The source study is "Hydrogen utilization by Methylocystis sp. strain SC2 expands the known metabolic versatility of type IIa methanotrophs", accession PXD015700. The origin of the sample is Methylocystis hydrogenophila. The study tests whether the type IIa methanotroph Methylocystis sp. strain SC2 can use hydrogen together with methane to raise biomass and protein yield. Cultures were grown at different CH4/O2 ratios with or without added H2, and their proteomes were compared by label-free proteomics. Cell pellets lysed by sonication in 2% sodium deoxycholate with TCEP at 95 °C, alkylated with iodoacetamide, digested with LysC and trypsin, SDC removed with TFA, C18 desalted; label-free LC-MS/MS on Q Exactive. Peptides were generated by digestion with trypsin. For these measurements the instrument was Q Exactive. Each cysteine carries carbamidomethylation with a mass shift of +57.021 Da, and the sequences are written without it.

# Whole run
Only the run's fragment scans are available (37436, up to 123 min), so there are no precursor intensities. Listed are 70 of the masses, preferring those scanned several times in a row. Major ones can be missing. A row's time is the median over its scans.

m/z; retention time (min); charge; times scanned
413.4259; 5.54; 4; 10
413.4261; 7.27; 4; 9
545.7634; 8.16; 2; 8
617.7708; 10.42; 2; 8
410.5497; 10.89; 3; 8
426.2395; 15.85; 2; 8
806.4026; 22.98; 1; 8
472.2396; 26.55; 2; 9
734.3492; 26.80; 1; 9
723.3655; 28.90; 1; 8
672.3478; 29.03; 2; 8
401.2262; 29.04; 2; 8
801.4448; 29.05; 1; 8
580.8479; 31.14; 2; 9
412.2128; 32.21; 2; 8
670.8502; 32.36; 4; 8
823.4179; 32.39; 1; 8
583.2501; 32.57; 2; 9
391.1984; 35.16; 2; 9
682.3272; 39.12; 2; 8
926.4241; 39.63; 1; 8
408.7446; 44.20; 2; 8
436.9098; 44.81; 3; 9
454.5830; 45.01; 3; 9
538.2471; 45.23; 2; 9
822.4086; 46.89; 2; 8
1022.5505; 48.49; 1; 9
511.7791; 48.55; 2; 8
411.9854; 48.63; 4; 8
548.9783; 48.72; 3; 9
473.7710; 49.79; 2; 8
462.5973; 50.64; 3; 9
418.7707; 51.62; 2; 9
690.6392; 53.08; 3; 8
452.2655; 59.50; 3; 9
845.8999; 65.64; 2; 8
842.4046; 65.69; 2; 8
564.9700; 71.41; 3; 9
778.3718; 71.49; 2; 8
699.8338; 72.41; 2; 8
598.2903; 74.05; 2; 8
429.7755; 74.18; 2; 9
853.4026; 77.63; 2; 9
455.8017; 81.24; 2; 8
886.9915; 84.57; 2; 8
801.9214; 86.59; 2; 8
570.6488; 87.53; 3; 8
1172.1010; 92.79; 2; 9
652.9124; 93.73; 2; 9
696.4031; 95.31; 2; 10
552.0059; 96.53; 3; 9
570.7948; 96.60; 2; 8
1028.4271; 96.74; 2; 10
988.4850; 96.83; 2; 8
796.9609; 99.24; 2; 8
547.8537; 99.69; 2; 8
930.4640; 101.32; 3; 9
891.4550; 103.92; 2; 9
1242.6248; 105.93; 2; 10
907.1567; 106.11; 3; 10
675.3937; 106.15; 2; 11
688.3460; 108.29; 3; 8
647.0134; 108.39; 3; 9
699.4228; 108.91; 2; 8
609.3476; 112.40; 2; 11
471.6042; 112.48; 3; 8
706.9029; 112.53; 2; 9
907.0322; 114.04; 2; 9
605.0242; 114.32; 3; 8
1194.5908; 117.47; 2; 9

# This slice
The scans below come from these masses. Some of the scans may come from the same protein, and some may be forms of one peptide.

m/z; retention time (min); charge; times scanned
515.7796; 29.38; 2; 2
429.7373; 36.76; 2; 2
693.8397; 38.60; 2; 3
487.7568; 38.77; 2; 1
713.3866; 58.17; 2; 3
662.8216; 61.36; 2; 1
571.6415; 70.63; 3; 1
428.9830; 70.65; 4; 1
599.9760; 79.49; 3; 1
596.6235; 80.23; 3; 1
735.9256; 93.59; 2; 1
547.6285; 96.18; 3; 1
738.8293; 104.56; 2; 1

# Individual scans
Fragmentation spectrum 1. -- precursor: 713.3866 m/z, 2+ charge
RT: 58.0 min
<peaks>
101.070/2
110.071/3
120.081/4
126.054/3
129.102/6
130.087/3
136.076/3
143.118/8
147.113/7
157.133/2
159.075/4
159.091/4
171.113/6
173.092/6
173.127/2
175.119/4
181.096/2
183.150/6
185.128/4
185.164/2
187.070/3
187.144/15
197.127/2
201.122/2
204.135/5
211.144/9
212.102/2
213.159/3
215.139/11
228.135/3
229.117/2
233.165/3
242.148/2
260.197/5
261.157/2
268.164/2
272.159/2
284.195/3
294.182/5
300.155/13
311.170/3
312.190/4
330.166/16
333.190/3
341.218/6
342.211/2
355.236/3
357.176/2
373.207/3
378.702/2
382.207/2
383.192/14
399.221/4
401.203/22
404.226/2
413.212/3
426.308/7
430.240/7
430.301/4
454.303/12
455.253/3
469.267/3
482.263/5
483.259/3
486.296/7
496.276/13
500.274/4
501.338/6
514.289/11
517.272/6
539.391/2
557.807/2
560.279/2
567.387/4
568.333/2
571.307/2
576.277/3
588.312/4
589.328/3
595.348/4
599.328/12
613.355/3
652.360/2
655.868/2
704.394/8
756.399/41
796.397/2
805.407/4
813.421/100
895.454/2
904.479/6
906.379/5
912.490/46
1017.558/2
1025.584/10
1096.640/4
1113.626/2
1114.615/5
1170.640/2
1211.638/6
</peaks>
Shortlist:
- TLDALVGPAASPGTR [very high]
Protein: ATP-dependent protease ATPase subunit HslU (hslU, A0ABX6EKX8, Methylocystis rosea)
Identified fragments: 175.119 = y1, 333.190 = y3, 430.240 = y4, 517.272 = y5, 588.312 = y6, 756.399 = y8, 378.702 = y8^2, 813.421 = y9, 912.490 = y10, 1211.638 = y13, 215.139 = b2, 330.166 = b3, 401.203 = b4, 514.289 = b5, 613.355 = b6, 413.212 = y4-NH3, 796.397 = y9-NH3, 197.127 = b2-H2O, 383.192 = b4-H2O, 496.276 = b5-H2O, 595.348 = b6-H2O, 652.360 = b7-H2O, 187.144 = a2, 373.207 = a4, 157.133 = int AL-CO, 159.075 = int AS, 185.128 = int AL, 185.164 = int LV-CO, 187.070 = int DA, 201.122 = int LD-CO, 213.159 = int LV, 229.117 = int LD, 284.195 = int ALV, 300.155 = int LDA, 341.218 = int ALVG, 399.221 = int DALV

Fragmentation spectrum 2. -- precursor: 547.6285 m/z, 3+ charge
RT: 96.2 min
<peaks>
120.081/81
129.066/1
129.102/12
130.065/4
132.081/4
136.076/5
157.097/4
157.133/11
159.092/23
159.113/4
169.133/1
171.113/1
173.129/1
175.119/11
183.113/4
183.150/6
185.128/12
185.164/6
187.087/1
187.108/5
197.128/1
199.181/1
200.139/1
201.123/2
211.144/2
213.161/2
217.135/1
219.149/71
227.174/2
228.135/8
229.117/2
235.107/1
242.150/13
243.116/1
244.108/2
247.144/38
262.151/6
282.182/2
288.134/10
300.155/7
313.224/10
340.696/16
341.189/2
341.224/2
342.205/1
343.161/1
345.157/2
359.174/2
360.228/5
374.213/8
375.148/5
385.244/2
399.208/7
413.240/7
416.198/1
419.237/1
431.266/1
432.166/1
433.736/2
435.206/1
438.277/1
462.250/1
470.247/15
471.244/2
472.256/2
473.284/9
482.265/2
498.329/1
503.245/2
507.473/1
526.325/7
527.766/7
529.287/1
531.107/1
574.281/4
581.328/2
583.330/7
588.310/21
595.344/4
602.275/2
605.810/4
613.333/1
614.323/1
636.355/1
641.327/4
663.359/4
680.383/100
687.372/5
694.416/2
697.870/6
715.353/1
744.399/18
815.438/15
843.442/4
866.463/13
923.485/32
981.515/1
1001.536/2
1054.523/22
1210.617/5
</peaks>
Shortlist:
- FVLAGVMGWPIAHSR [very high]
Protein: a variant or close relative of Shikimate dehydrogenase (NADP(+)) (aroE, A0A3G8M9K3, Methylocystis rosea)
Identified fragments: 175.119 = y1, 262.151 = y2, 399.208 = y3, 470.247 = y4, 583.330 = y5, 680.383 = y6, 340.696 = y6^2, 866.463 = y7, 433.736 = y7^2, 923.485 = y8, 462.250 = y8^2, 1054.523 = y9, 527.766 = y9^2, 1210.617 = y11, 605.810 = y11^2, 641.327 = y12^2, 697.870 = y13^2, 247.144 = b2, 360.228 = b3, 431.266 = b4, 663.359 = y6-NH3, 219.149 = a2, 129.066 = int AG, 129.102 = int GV-CO, 157.097 = int GV, 157.133 = int LA-CO, 183.150 = int PI-CO, 185.128 = int LA, 185.164 = int VL-CO, 211.144 = int PI, 213.161 = int VL, 228.135 = int AGV, 242.150 = int LAG, 244.108 = int GW, 282.182 = int PIA, 345.157 = int GVMG, 359.174 = int AGVM, 375.148 = int MGW, 419.237 = int PIAH, 120.081 = imm F, 159.092 = imm W

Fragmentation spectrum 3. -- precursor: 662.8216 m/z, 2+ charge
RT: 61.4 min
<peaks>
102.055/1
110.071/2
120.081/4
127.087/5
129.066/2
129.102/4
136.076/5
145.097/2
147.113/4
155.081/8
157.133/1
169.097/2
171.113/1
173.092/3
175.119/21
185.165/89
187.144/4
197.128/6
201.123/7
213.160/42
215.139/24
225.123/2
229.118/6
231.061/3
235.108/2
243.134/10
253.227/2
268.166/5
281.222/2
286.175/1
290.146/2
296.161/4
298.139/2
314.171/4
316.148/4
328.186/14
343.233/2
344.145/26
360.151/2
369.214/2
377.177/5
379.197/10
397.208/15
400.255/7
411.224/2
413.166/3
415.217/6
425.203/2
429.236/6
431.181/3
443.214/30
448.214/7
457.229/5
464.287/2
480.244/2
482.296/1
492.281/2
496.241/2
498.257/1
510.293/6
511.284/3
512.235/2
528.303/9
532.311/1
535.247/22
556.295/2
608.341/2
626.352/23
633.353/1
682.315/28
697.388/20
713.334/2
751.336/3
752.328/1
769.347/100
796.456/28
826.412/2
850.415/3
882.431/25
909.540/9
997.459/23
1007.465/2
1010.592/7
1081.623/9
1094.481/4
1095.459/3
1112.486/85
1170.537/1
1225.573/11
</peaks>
Shortlist:
- VLDDISFSASDR [very high]
Protein: ATP-dependent protease ATPase subunit HslU (hslU, A0ABX6EKX8, Methylocystis rosea)
Identified fragments: 175.119 = y1, 290.146 = y2, 377.177 = y3, 448.214 = y4, 535.247 = y5, 682.315 = y6, 769.347 = y7, 882.431 = y8, 997.459 = y9, 1112.486 = y10, 1225.573 = y11, 213.160 = b2, 328.186 = b3, 443.214 = b4, 556.295 = b5, 360.151 = y3-NH3, 751.336 = y7-H2O, 752.328 = y7-NH3, 1094.481 = y10-H2O, 1095.459 = y10-NH3, 425.203 = b4-H2O, 185.165 = a2, 201.123 = int IS, 229.118 = int LD, 231.061 = int DD, 235.108 = int SF, 298.139 = int DIS-H2O, 316.148 = int DIS, 344.145 = int LDD, 457.229 = int LDDI, 120.081 = imm F
Apparently also in the isolation window: EIATIVAPEGPVK (2+, m/z 662.38): 147.113 = y1, 243.134 = b2, 314.171 = b3, 343.233 = y3, 400.255 = y4, 415.217 = b4, 528.303 = b5, 626.352 = y6, 697.388 = y7, 796.456 = y8, 909.540 = y9, 1010.592 = y10, 1081.623 = y11

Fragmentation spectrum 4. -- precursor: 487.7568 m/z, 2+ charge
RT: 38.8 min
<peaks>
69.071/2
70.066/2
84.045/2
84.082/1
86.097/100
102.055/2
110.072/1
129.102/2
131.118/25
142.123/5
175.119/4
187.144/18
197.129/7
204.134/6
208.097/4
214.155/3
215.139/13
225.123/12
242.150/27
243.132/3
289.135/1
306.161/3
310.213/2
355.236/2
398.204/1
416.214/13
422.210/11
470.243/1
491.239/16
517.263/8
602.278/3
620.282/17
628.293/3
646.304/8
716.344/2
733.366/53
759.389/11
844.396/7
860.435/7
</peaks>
Shortlist:
- LQLEGQMR [very high]
Protein: ATP-dependent protease ATPase subunit HslU (hslU, A0ABX6EKX8, Methylocystis rosea)
Identified fragments: 175.119 = y1, 306.161 = y2, 491.239 = y4, 620.282 = y5, 733.366 = y6, 242.150 = b2, 355.236 = b3, 289.135 = y2-NH3, 602.278 = y5-H2O, 716.344 = y6-NH3, 844.396 = y7-NH3, 422.210 = y7-H2O^2, 225.123 = b2-NH3, 214.155 = a2, 243.132 = int LE, 84.045 = imm E-H2O, 86.097 = imm L/I, 102.055 = imm E
Apparently also in the isolation window: ITIETPDGK (2+, m/z 487.26): 204.134 = y2, 215.139 = b2, 416.214 = y4, 517.263 = y5, 646.304 = y6, 759.389 = y7, 860.435 = y8

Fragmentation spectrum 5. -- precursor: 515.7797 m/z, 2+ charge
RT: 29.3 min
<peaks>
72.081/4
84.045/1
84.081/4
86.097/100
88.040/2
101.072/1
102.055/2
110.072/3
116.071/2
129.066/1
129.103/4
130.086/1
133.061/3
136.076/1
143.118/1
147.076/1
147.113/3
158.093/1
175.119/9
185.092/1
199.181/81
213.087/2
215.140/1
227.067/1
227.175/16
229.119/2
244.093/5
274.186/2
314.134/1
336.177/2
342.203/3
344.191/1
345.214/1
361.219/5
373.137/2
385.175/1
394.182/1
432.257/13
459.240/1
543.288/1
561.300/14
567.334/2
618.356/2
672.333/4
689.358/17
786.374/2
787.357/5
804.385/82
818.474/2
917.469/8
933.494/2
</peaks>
Shortlist:
- LIDQEASVR [very high]
Protein: ATP-dependent protease ATPase subunit HslU (hslU, A0ABX6EKX8, Methylocystis rosea)
Identified fragments: 175.119 = y1, 274.186 = y2, 361.219 = y3, 432.257 = y4, 561.300 = y5, 689.358 = y6, 804.385 = y7, 917.469 = y8, 459.240 = y8^2, 227.175 = b2, 342.203 = b3, 158.093 = y1-NH3, 344.191 = y3-NH3, 543.288 = y5-H2O, 672.333 = y6-NH3, 336.177 = y6-H2O^2, 786.374 = y7-H2O, 787.357 = y7-NH3, 394.182 = y7-NH3^2, 199.181 = a2, 229.119 = int ID, 244.093 = int DQ, 373.137 = int DQE, 72.081 = imm V, 84.045 = imm E-H2O, 86.097 = imm L/I, 88.040 = imm D, 101.072 = imm Q, 102.055 = imm E

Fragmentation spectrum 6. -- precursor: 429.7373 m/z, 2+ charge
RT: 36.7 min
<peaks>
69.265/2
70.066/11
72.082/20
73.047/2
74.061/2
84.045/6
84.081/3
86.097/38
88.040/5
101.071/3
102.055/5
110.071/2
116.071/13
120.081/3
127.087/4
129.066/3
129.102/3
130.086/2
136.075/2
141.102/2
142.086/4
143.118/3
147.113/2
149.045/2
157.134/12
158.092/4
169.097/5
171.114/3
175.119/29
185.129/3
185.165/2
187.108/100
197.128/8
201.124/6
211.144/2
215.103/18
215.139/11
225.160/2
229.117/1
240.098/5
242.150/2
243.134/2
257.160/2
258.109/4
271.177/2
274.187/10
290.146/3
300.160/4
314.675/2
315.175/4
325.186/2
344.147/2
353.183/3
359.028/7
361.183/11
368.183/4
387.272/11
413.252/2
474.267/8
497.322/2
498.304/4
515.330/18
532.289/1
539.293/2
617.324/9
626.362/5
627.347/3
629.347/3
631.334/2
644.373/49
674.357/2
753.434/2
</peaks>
Shortlist:
- DVEQIVR [very high]
Protein: ATP-dependent protease ATPase subunit HslU (hslU, A0ABX6EKX8, Methylocystis rosea)
Identified fragments: 175.119 = y1, 274.187 = y2, 387.272 = y3, 515.330 = y4, 644.373 = y5, 215.103 = b2, 344.147 = b3, 158.092 = y1-NH3, 257.160 = y2-NH3, 497.322 = y4-H2O, 498.304 = y4-NH3, 626.362 = y5-H2O, 627.347 = y5-NH3, 88.040 = a1, 187.108 = a2, 201.124 = int VE-CO, 229.117 = int VE, 240.098 = int EQ-H2O, 242.150 = int QI, 258.109 = int EQ, 72.082 = imm V, 84.045 = imm E-H2O, 86.097 = imm L/I, 101.071 = imm Q, 102.055 = imm E

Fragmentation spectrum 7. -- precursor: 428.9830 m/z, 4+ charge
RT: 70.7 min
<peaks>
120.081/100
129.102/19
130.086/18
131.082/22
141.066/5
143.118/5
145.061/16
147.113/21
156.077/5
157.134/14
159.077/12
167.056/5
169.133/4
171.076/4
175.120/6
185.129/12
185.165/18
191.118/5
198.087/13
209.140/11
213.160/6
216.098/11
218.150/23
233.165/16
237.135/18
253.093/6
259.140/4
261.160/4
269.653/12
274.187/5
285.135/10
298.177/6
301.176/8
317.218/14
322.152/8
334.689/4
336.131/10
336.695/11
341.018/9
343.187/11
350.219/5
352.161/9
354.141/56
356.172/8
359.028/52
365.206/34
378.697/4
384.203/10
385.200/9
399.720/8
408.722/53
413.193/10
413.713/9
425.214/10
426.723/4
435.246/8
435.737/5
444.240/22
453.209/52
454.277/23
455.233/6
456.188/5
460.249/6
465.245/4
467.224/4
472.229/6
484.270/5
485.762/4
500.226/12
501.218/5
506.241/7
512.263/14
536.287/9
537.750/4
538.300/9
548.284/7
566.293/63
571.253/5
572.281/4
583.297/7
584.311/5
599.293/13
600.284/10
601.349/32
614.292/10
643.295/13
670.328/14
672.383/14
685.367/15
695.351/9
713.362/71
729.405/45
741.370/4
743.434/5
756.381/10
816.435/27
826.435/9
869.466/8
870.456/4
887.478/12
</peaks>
Shortlist:
- TDHVLFIASGAFHVAK [very high]
Protein: ATP-dependent protease ATPase subunit HslU (hslU, A0ABX6EKX8, Methylocystis rosea)
Identified fragments: 147.113 = y1, 218.150 = y2, 317.218 = y3, 454.277 = y4, 601.349 = y5, 301.176 = y5^2, 672.383 = y6, 336.695 = y6^2, 729.405 = y7, 365.206 = y7^2, 816.435 = y8, 408.722 = y8^2, 887.478 = y9, 444.240 = y9^2, 354.141 = b3, 453.209 = b4, 566.293 = b5, 713.362 = b6, 129.102 = y1-H2O, 130.086 = y1-NH3, 399.720 = y8-H2O^2, 869.466 = y9-H2O, 336.131 = b3-H2O, 548.284 = b5-H2O, 695.351 = b6-H2O, 512.263 = b10-H2O^2, 425.214 = a4, 538.300 = a5, 685.367 = a6, 131.082 = int AS-CO, 141.066 = int AS-H2O, 145.061 = int SG, 157.134 = int IA-CO, 159.077 = int AS, 185.129 = int IA, 185.165 = int VL-CO, 198.087 = int ASG-H2O, 209.140 = int HV-CO, 213.160 = int VL, 216.098 = int ASG, 233.165 = int LF-CO, 237.135 = int HV, 253.093 = int DH, 261.160 = int LF, 285.135 = int FH, 350.219 = int HVL, 352.161 = int DHV, 356.172 = int AFH, 384.203 = int FHV, 413.193 = int GAFH, 465.245 = int DHVL, 120.081 = imm F

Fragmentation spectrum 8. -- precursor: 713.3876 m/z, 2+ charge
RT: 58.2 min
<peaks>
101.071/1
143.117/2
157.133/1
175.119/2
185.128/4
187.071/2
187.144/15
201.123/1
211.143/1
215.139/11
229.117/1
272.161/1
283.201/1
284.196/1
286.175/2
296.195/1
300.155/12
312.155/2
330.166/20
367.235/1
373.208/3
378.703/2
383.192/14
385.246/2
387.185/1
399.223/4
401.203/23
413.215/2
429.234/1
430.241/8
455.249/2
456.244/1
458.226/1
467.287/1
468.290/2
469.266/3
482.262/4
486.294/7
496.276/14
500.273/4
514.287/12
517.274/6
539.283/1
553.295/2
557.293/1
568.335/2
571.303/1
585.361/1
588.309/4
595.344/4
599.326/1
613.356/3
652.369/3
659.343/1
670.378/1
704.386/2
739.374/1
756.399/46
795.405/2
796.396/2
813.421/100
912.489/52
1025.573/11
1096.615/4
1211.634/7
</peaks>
The same precursor as scan 1 and at about the same time. Shared peaks include that scan's y4, y5, y6, y8, y8^2, y9, y10 and y13.
Shortlist:
- TLDALVGPAASPGTR [very high]
Protein: ATP-dependent protease ATPase subunit HslU (hslU, A0ABX6EKX8, Methylocystis rosea)
Identified fragments: 175.119 = y1, 430.241 = y4, 517.274 = y5, 588.309 = y6, 659.343 = y7, 756.399 = y8, 378.703 = y8^2, 813.421 = y9, 912.489 = y10, 1025.573 = y11, 1096.615 = y12, 1211.634 = y13, 215.139 = b2, 330.166 = b3, 401.203 = b4, 514.287 = b5, 613.356 = b6, 670.378 = b7, 413.215 = y4-NH3, 739.374 = y8-NH3, 795.405 = y9-H2O, 796.396 = y9-NH3, 312.155 = b3-H2O, 383.192 = b4-H2O, 496.276 = b5-H2O, 595.344 = b6-H2O, 652.369 = b7-H2O, 187.144 = a2, 373.208 = a4, 486.294 = a5, 585.361 = a6, 704.386 = parent-H2O^2, 157.133 = int AL-CO, 185.128 = int AL, 187.071 = int DA, 201.123 = int LD-CO, 229.117 = int LD, 284.196 = int ALV, 300.155 = int LDA, 367.235 = int LVGP, 399.223 = int DALV

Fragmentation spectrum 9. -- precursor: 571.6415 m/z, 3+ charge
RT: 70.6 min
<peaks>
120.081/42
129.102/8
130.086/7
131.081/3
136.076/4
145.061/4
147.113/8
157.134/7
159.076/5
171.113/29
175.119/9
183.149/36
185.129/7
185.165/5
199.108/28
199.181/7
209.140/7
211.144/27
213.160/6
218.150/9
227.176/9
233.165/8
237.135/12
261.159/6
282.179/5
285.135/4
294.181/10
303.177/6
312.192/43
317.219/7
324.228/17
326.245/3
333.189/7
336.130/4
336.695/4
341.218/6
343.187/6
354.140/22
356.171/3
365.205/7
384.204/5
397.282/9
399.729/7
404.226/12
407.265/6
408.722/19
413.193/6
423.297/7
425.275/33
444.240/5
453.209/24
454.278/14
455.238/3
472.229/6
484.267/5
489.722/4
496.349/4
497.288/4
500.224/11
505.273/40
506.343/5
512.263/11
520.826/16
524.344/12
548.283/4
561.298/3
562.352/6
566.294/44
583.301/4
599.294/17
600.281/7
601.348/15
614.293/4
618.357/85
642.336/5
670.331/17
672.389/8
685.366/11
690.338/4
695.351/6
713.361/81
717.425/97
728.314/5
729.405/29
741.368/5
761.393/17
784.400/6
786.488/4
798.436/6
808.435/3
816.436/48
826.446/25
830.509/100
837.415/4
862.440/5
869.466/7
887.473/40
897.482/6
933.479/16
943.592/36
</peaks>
The same neutral mass as scan 7, at another charge and at about the same time. The peaks in common include that scan's y6, y6^2, y7, y7^2, y8, y8^2, y9 and y9^2.
Shortlist:
- TDHVLFIASGAFHVAK [very high]
Protein: ATP-dependent protease ATPase subunit HslU (hslU, A0ABX6EKX8, Methylocystis rosea)
Identified fragments: 147.113 = y1, 218.150 = y2, 317.219 = y3, 454.278 = y4, 601.348 = y5, 672.389 = y6, 336.695 = y6^2, 729.405 = y7, 365.205 = y7^2, 816.436 = y8, 408.722 = y8^2, 887.473 = y9, 444.240 = y9^2, 354.140 = b3, 453.209 = b4, 566.294 = b5, 713.361 = b6, 826.446 = b7, 897.482 = b8, 129.102 = y1-H2O, 130.086 = y1-NH3, 869.466 = y9-H2O, 336.130 = b3-H2O, 548.283 = b5-H2O, 695.351 = b6-H2O, 808.435 = b7-H2O, 512.263 = b10-H2O^2, 685.366 = a6, 356.171 = int AFH, 384.204 = int FHV, 413.193 = int GAFH, 455.238 = int AFHV, 497.288 = int HVLF, 120.081 = imm F

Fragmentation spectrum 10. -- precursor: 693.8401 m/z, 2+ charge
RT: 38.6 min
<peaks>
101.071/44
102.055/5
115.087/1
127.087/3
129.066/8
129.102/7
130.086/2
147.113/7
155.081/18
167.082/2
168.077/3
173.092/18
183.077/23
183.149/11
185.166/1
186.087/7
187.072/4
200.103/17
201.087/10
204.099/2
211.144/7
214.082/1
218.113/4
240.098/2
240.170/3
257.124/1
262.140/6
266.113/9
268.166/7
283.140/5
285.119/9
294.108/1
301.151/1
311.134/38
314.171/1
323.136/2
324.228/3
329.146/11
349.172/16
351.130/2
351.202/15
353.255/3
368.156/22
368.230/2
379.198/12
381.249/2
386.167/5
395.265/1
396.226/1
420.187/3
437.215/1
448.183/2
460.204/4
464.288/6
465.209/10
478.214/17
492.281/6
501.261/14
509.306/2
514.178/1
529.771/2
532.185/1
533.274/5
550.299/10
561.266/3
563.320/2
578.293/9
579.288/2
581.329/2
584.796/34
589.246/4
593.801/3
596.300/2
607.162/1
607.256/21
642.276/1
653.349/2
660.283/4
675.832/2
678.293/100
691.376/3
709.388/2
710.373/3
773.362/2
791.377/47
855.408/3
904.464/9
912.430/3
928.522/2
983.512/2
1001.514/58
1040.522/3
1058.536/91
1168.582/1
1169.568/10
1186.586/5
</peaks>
Shortlist:
- EAQGPLIAEESDK [very high]
Protein: ATP-dependent protease ATPase subunit HslU (hslU, A0ABX6EKX8, Methylocystis rosea)
Identified fragments: 147.113 = y1, 262.140 = y2, 349.172 = y3, 478.214 = y4, 607.256 = y5, 678.293 = y6, 791.377 = y7, 904.464 = y8, 1001.514 = y9, 501.261 = y9^2, 1058.536 = y10, 529.771 = y10^2, 1186.586 = y11, 593.801 = y11^2, 201.087 = b2, 329.146 = b3, 386.167 = b4, 596.300 = b6, 709.388 = b7, 129.102 = y1-H2O, 130.086 = y1-NH3, 460.204 = y4-H2O, 589.246 = y5-H2O, 660.283 = y6-H2O, 773.362 = y7-H2O, 983.512 = y9-H2O, 1040.522 = y10-H2O, 1168.582 = y11-H2O, 1169.568 = y11-NH3, 584.796 = y11-H2O^2, 183.077 = b2-H2O, 311.134 = b3-H2O, 368.156 = b4-H2O, 465.209 = b5-H2O, 578.293 = b6-H2O, 691.376 = b7-H2O, 102.055 = a1, 173.092 = a2, 301.151 = a3, 127.087 = int GP-CO, 155.081 = int GP, 183.149 = int PL-CO, 186.087 = int QG, 200.103 = int AQ, 211.144 = int PL, 257.124 = int AQG, 268.166 = int GPL, 283.140 = int QGP, 314.171 = int IAE, 324.228 = int PLI, 381.249 = int GPLI, 395.265 = int PLIA, 396.226 = int QGPL, 653.349 = int PLIAEE, 101.071 = imm Q

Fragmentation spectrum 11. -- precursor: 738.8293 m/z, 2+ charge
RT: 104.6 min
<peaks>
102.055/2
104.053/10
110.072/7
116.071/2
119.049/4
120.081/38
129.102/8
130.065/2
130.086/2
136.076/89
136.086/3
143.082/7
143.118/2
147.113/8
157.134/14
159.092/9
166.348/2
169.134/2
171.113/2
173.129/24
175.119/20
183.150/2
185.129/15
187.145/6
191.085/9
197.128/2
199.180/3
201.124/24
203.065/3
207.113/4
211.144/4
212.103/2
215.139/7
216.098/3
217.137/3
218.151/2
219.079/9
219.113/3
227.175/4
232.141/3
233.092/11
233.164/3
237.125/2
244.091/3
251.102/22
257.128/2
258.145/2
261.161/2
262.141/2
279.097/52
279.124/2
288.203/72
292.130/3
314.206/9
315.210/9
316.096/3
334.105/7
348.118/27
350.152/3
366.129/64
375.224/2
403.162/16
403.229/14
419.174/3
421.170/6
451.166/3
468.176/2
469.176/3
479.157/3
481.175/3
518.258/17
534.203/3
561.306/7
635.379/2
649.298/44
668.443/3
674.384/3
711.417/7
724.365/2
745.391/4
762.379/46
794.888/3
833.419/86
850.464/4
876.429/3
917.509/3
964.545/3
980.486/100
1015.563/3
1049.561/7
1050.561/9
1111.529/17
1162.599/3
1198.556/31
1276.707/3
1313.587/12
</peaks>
Shortlist: no reliable match

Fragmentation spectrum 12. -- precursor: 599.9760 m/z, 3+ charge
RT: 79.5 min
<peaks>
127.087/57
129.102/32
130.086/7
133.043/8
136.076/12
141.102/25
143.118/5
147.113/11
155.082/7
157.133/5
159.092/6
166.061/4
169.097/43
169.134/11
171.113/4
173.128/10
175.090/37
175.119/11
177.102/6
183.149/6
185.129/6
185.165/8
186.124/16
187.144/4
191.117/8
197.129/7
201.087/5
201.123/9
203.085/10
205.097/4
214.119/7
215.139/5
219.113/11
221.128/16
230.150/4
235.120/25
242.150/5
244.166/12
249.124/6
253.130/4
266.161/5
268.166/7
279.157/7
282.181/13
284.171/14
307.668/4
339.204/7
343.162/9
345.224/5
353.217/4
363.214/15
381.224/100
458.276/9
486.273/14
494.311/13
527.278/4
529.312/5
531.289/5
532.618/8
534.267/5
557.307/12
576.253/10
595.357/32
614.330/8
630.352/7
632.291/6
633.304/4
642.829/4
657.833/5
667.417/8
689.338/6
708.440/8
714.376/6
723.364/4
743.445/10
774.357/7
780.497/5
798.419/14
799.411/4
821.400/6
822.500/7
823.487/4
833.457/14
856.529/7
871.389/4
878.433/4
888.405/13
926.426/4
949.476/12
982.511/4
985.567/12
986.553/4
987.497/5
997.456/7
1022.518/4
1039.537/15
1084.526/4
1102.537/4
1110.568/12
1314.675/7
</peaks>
Shortlist:
- AMPALGFAGCNLTIPHK [very high]
Protein: Shikimate dehydrogenase (NADP(+)) (aroE, A0A3G8M9K3, Methylocystis rosea)
Identified fragments: 147.113 = y1, 284.171 = y2, 381.224 = y3, 191.117 = y3^2, 494.311 = y4, 595.357 = y5, 708.440 = y6, 982.511 = y8, 1039.537 = y9, 1110.568 = y10, 1314.675 = y12, 657.833 = y12^2, 714.376 = y13^2, 798.419 = y15^2, 532.618 = y15^3, 203.085 = b2, 129.102 = y1-H2O, 130.086 = y1-NH3, 266.161 = y2-H2O, 363.214 = y3-H2O, 1022.518 = y9-NH3, 175.090 = a2, 242.150 = int ALG, 282.181 = int PAL, 339.204 = int PALG, 486.273 = int PALGF, 557.307 = int PALGFA, 133.043 = imm C(cam)

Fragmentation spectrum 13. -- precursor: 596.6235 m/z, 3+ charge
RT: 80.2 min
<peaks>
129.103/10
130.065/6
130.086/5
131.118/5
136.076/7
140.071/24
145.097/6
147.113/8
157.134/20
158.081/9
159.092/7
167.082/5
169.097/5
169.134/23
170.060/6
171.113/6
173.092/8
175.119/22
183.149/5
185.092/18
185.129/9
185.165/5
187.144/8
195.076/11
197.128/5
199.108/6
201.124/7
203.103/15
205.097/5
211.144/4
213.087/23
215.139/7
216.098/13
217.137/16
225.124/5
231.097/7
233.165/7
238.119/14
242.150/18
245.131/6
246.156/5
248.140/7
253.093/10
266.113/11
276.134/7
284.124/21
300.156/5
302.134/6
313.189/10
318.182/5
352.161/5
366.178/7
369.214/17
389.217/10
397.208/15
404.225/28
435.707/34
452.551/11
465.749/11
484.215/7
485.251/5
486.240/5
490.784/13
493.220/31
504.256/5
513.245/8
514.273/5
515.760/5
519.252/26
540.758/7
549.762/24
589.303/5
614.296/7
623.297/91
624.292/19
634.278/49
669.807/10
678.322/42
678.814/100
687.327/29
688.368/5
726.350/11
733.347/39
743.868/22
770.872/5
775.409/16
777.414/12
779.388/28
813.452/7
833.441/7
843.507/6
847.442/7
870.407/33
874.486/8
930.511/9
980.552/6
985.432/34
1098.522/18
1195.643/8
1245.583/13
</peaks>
Shortlist:
- ETALQFLDHVDDSAAR [very high]
Protein: Shikimate dehydrogenase (NADP(+)) (aroE, A0A3G8M9K3, Methylocystis rosea)
Identified fragments: 175.119 = y1, 246.156 = y2, 404.225 = y4, 519.252 = y5, 634.278 = y6, 733.347 = y7, 870.407 = y8, 435.707 = y8^2, 985.432 = y9, 493.220 = y9^2, 1098.522 = y10, 549.762 = y10^2, 1245.583 = y11, 623.297 = y11^2, 687.327 = y12^2, 743.868 = y13^2, 779.388 = y14^2, 231.097 = b2, 302.134 = b3, 484.215 = y9-H2O^2, 540.758 = y10-H2O^2, 614.296 = y11-H2O^2, 678.322 = y12-H2O^2, 678.814 = y12-NH3^2, 770.872 = y14-NH3^2, 213.087 = b2-H2O, 284.124 = b3-H2O, 397.208 = b4-H2O, 203.103 = a2, 145.097 = int TA-CO, 157.134 = int AL-CO, 173.092 = int TA, 185.129 = int AL, 242.150 = int LQ, 248.140 = int QF-CO, 253.093 = int DH, 276.134 = int QF, 313.189 = int ALQ, 352.161 = int DHV, 366.178 = int LDH, 389.217 = int LQF, 513.245 = int FLDH

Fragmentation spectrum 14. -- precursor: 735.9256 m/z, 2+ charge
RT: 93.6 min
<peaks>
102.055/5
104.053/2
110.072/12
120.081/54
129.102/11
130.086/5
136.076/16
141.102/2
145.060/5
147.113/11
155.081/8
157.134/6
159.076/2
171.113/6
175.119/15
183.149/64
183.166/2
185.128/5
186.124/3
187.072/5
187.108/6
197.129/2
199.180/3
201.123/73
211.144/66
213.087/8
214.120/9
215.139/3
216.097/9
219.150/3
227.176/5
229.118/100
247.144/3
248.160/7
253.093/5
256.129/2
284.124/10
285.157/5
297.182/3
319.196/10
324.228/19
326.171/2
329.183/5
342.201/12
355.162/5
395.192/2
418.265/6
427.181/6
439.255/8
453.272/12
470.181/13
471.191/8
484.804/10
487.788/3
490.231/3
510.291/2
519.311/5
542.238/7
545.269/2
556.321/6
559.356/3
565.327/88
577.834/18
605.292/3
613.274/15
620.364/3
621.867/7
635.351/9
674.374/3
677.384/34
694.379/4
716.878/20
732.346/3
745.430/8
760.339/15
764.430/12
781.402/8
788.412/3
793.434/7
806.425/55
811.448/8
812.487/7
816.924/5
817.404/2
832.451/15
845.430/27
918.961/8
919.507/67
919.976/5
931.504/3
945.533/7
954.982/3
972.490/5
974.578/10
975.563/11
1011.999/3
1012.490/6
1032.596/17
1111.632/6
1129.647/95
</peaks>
Shortlist:
- DLLPLIEGTTVATK [very high]
Protein: ATP-dependent protease ATPase subunit HslU (hslU, A0ABX6EKX8, Methylocystis rosea)
Identified fragments: 147.113 = y1, 248.160 = y2, 319.196 = y3, 418.265 = y4, 519.311 = y5, 620.364 = y6, 677.384 = y7, 806.425 = y8, 919.507 = y9, 1032.596 = y10, 1129.647 = y11, 565.327 = y11^2, 621.867 = y12^2, 229.118 = b2, 342.201 = b3, 439.255 = b4, 129.102 = y1-H2O, 130.086 = y1-NH3, 788.412 = y8-H2O, 1111.632 = y11-H2O, 556.321 = y11-H2O^2, 201.123 = a2, 159.076 = int GT, 171.113 = int VA, 183.149 = int LP-CO, 187.072 = int EG, 199.180 = int LL-CO, 211.144 = int LP, 227.176 = int LL, 324.228 = int LLP, 453.272 = int PLIE, 510.291 = int PLIEG, 102.055 = imm E

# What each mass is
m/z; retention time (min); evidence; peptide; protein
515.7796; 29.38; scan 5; LIDQEASVR; hslU
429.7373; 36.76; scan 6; DVEQIVR; hslU
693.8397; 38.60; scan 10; EAQGPLIAEESDK; hslU
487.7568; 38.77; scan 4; LQLEGQMR; hslU
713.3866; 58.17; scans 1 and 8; TLDALVGPAASPGTR; hslU
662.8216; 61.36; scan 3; VLDDISFSASDR; hslU
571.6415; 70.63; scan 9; TDHVLFIASGAFHVAK; hslU
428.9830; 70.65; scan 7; TDHVLFIASGAFHVAK; hslU
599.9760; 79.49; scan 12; AMPALGFAGCNLTIPHK; aroE
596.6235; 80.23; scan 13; ETALQFLDHVDDSAAR; aroE
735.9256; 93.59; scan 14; DLLPLIEGTTVATK; hslU
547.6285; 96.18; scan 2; FVLAGVMGWPIAHSR; a variant or close relative of aroE
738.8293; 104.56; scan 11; not assigned; -

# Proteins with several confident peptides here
- Scans 1, 3, 4, 5, 6, 7, 8, 9, 10 and 14: 8 peptides of ATP-dependent protease ATPase subunit HslU (hslU, A0ABX6EKX8, Methylocystis rosea). These scans cover residues 38-45, 95-101, 131-145, 211-232, 271-284, 290-305 and 393-404 of its 434 residues.
- Scans 2, 12 and 13: 3 peptides of Shikimate dehydrogenase (NADP(+)) (aroE, A0A3G8M9K3, Methylocystis rosea) or of its close relatives.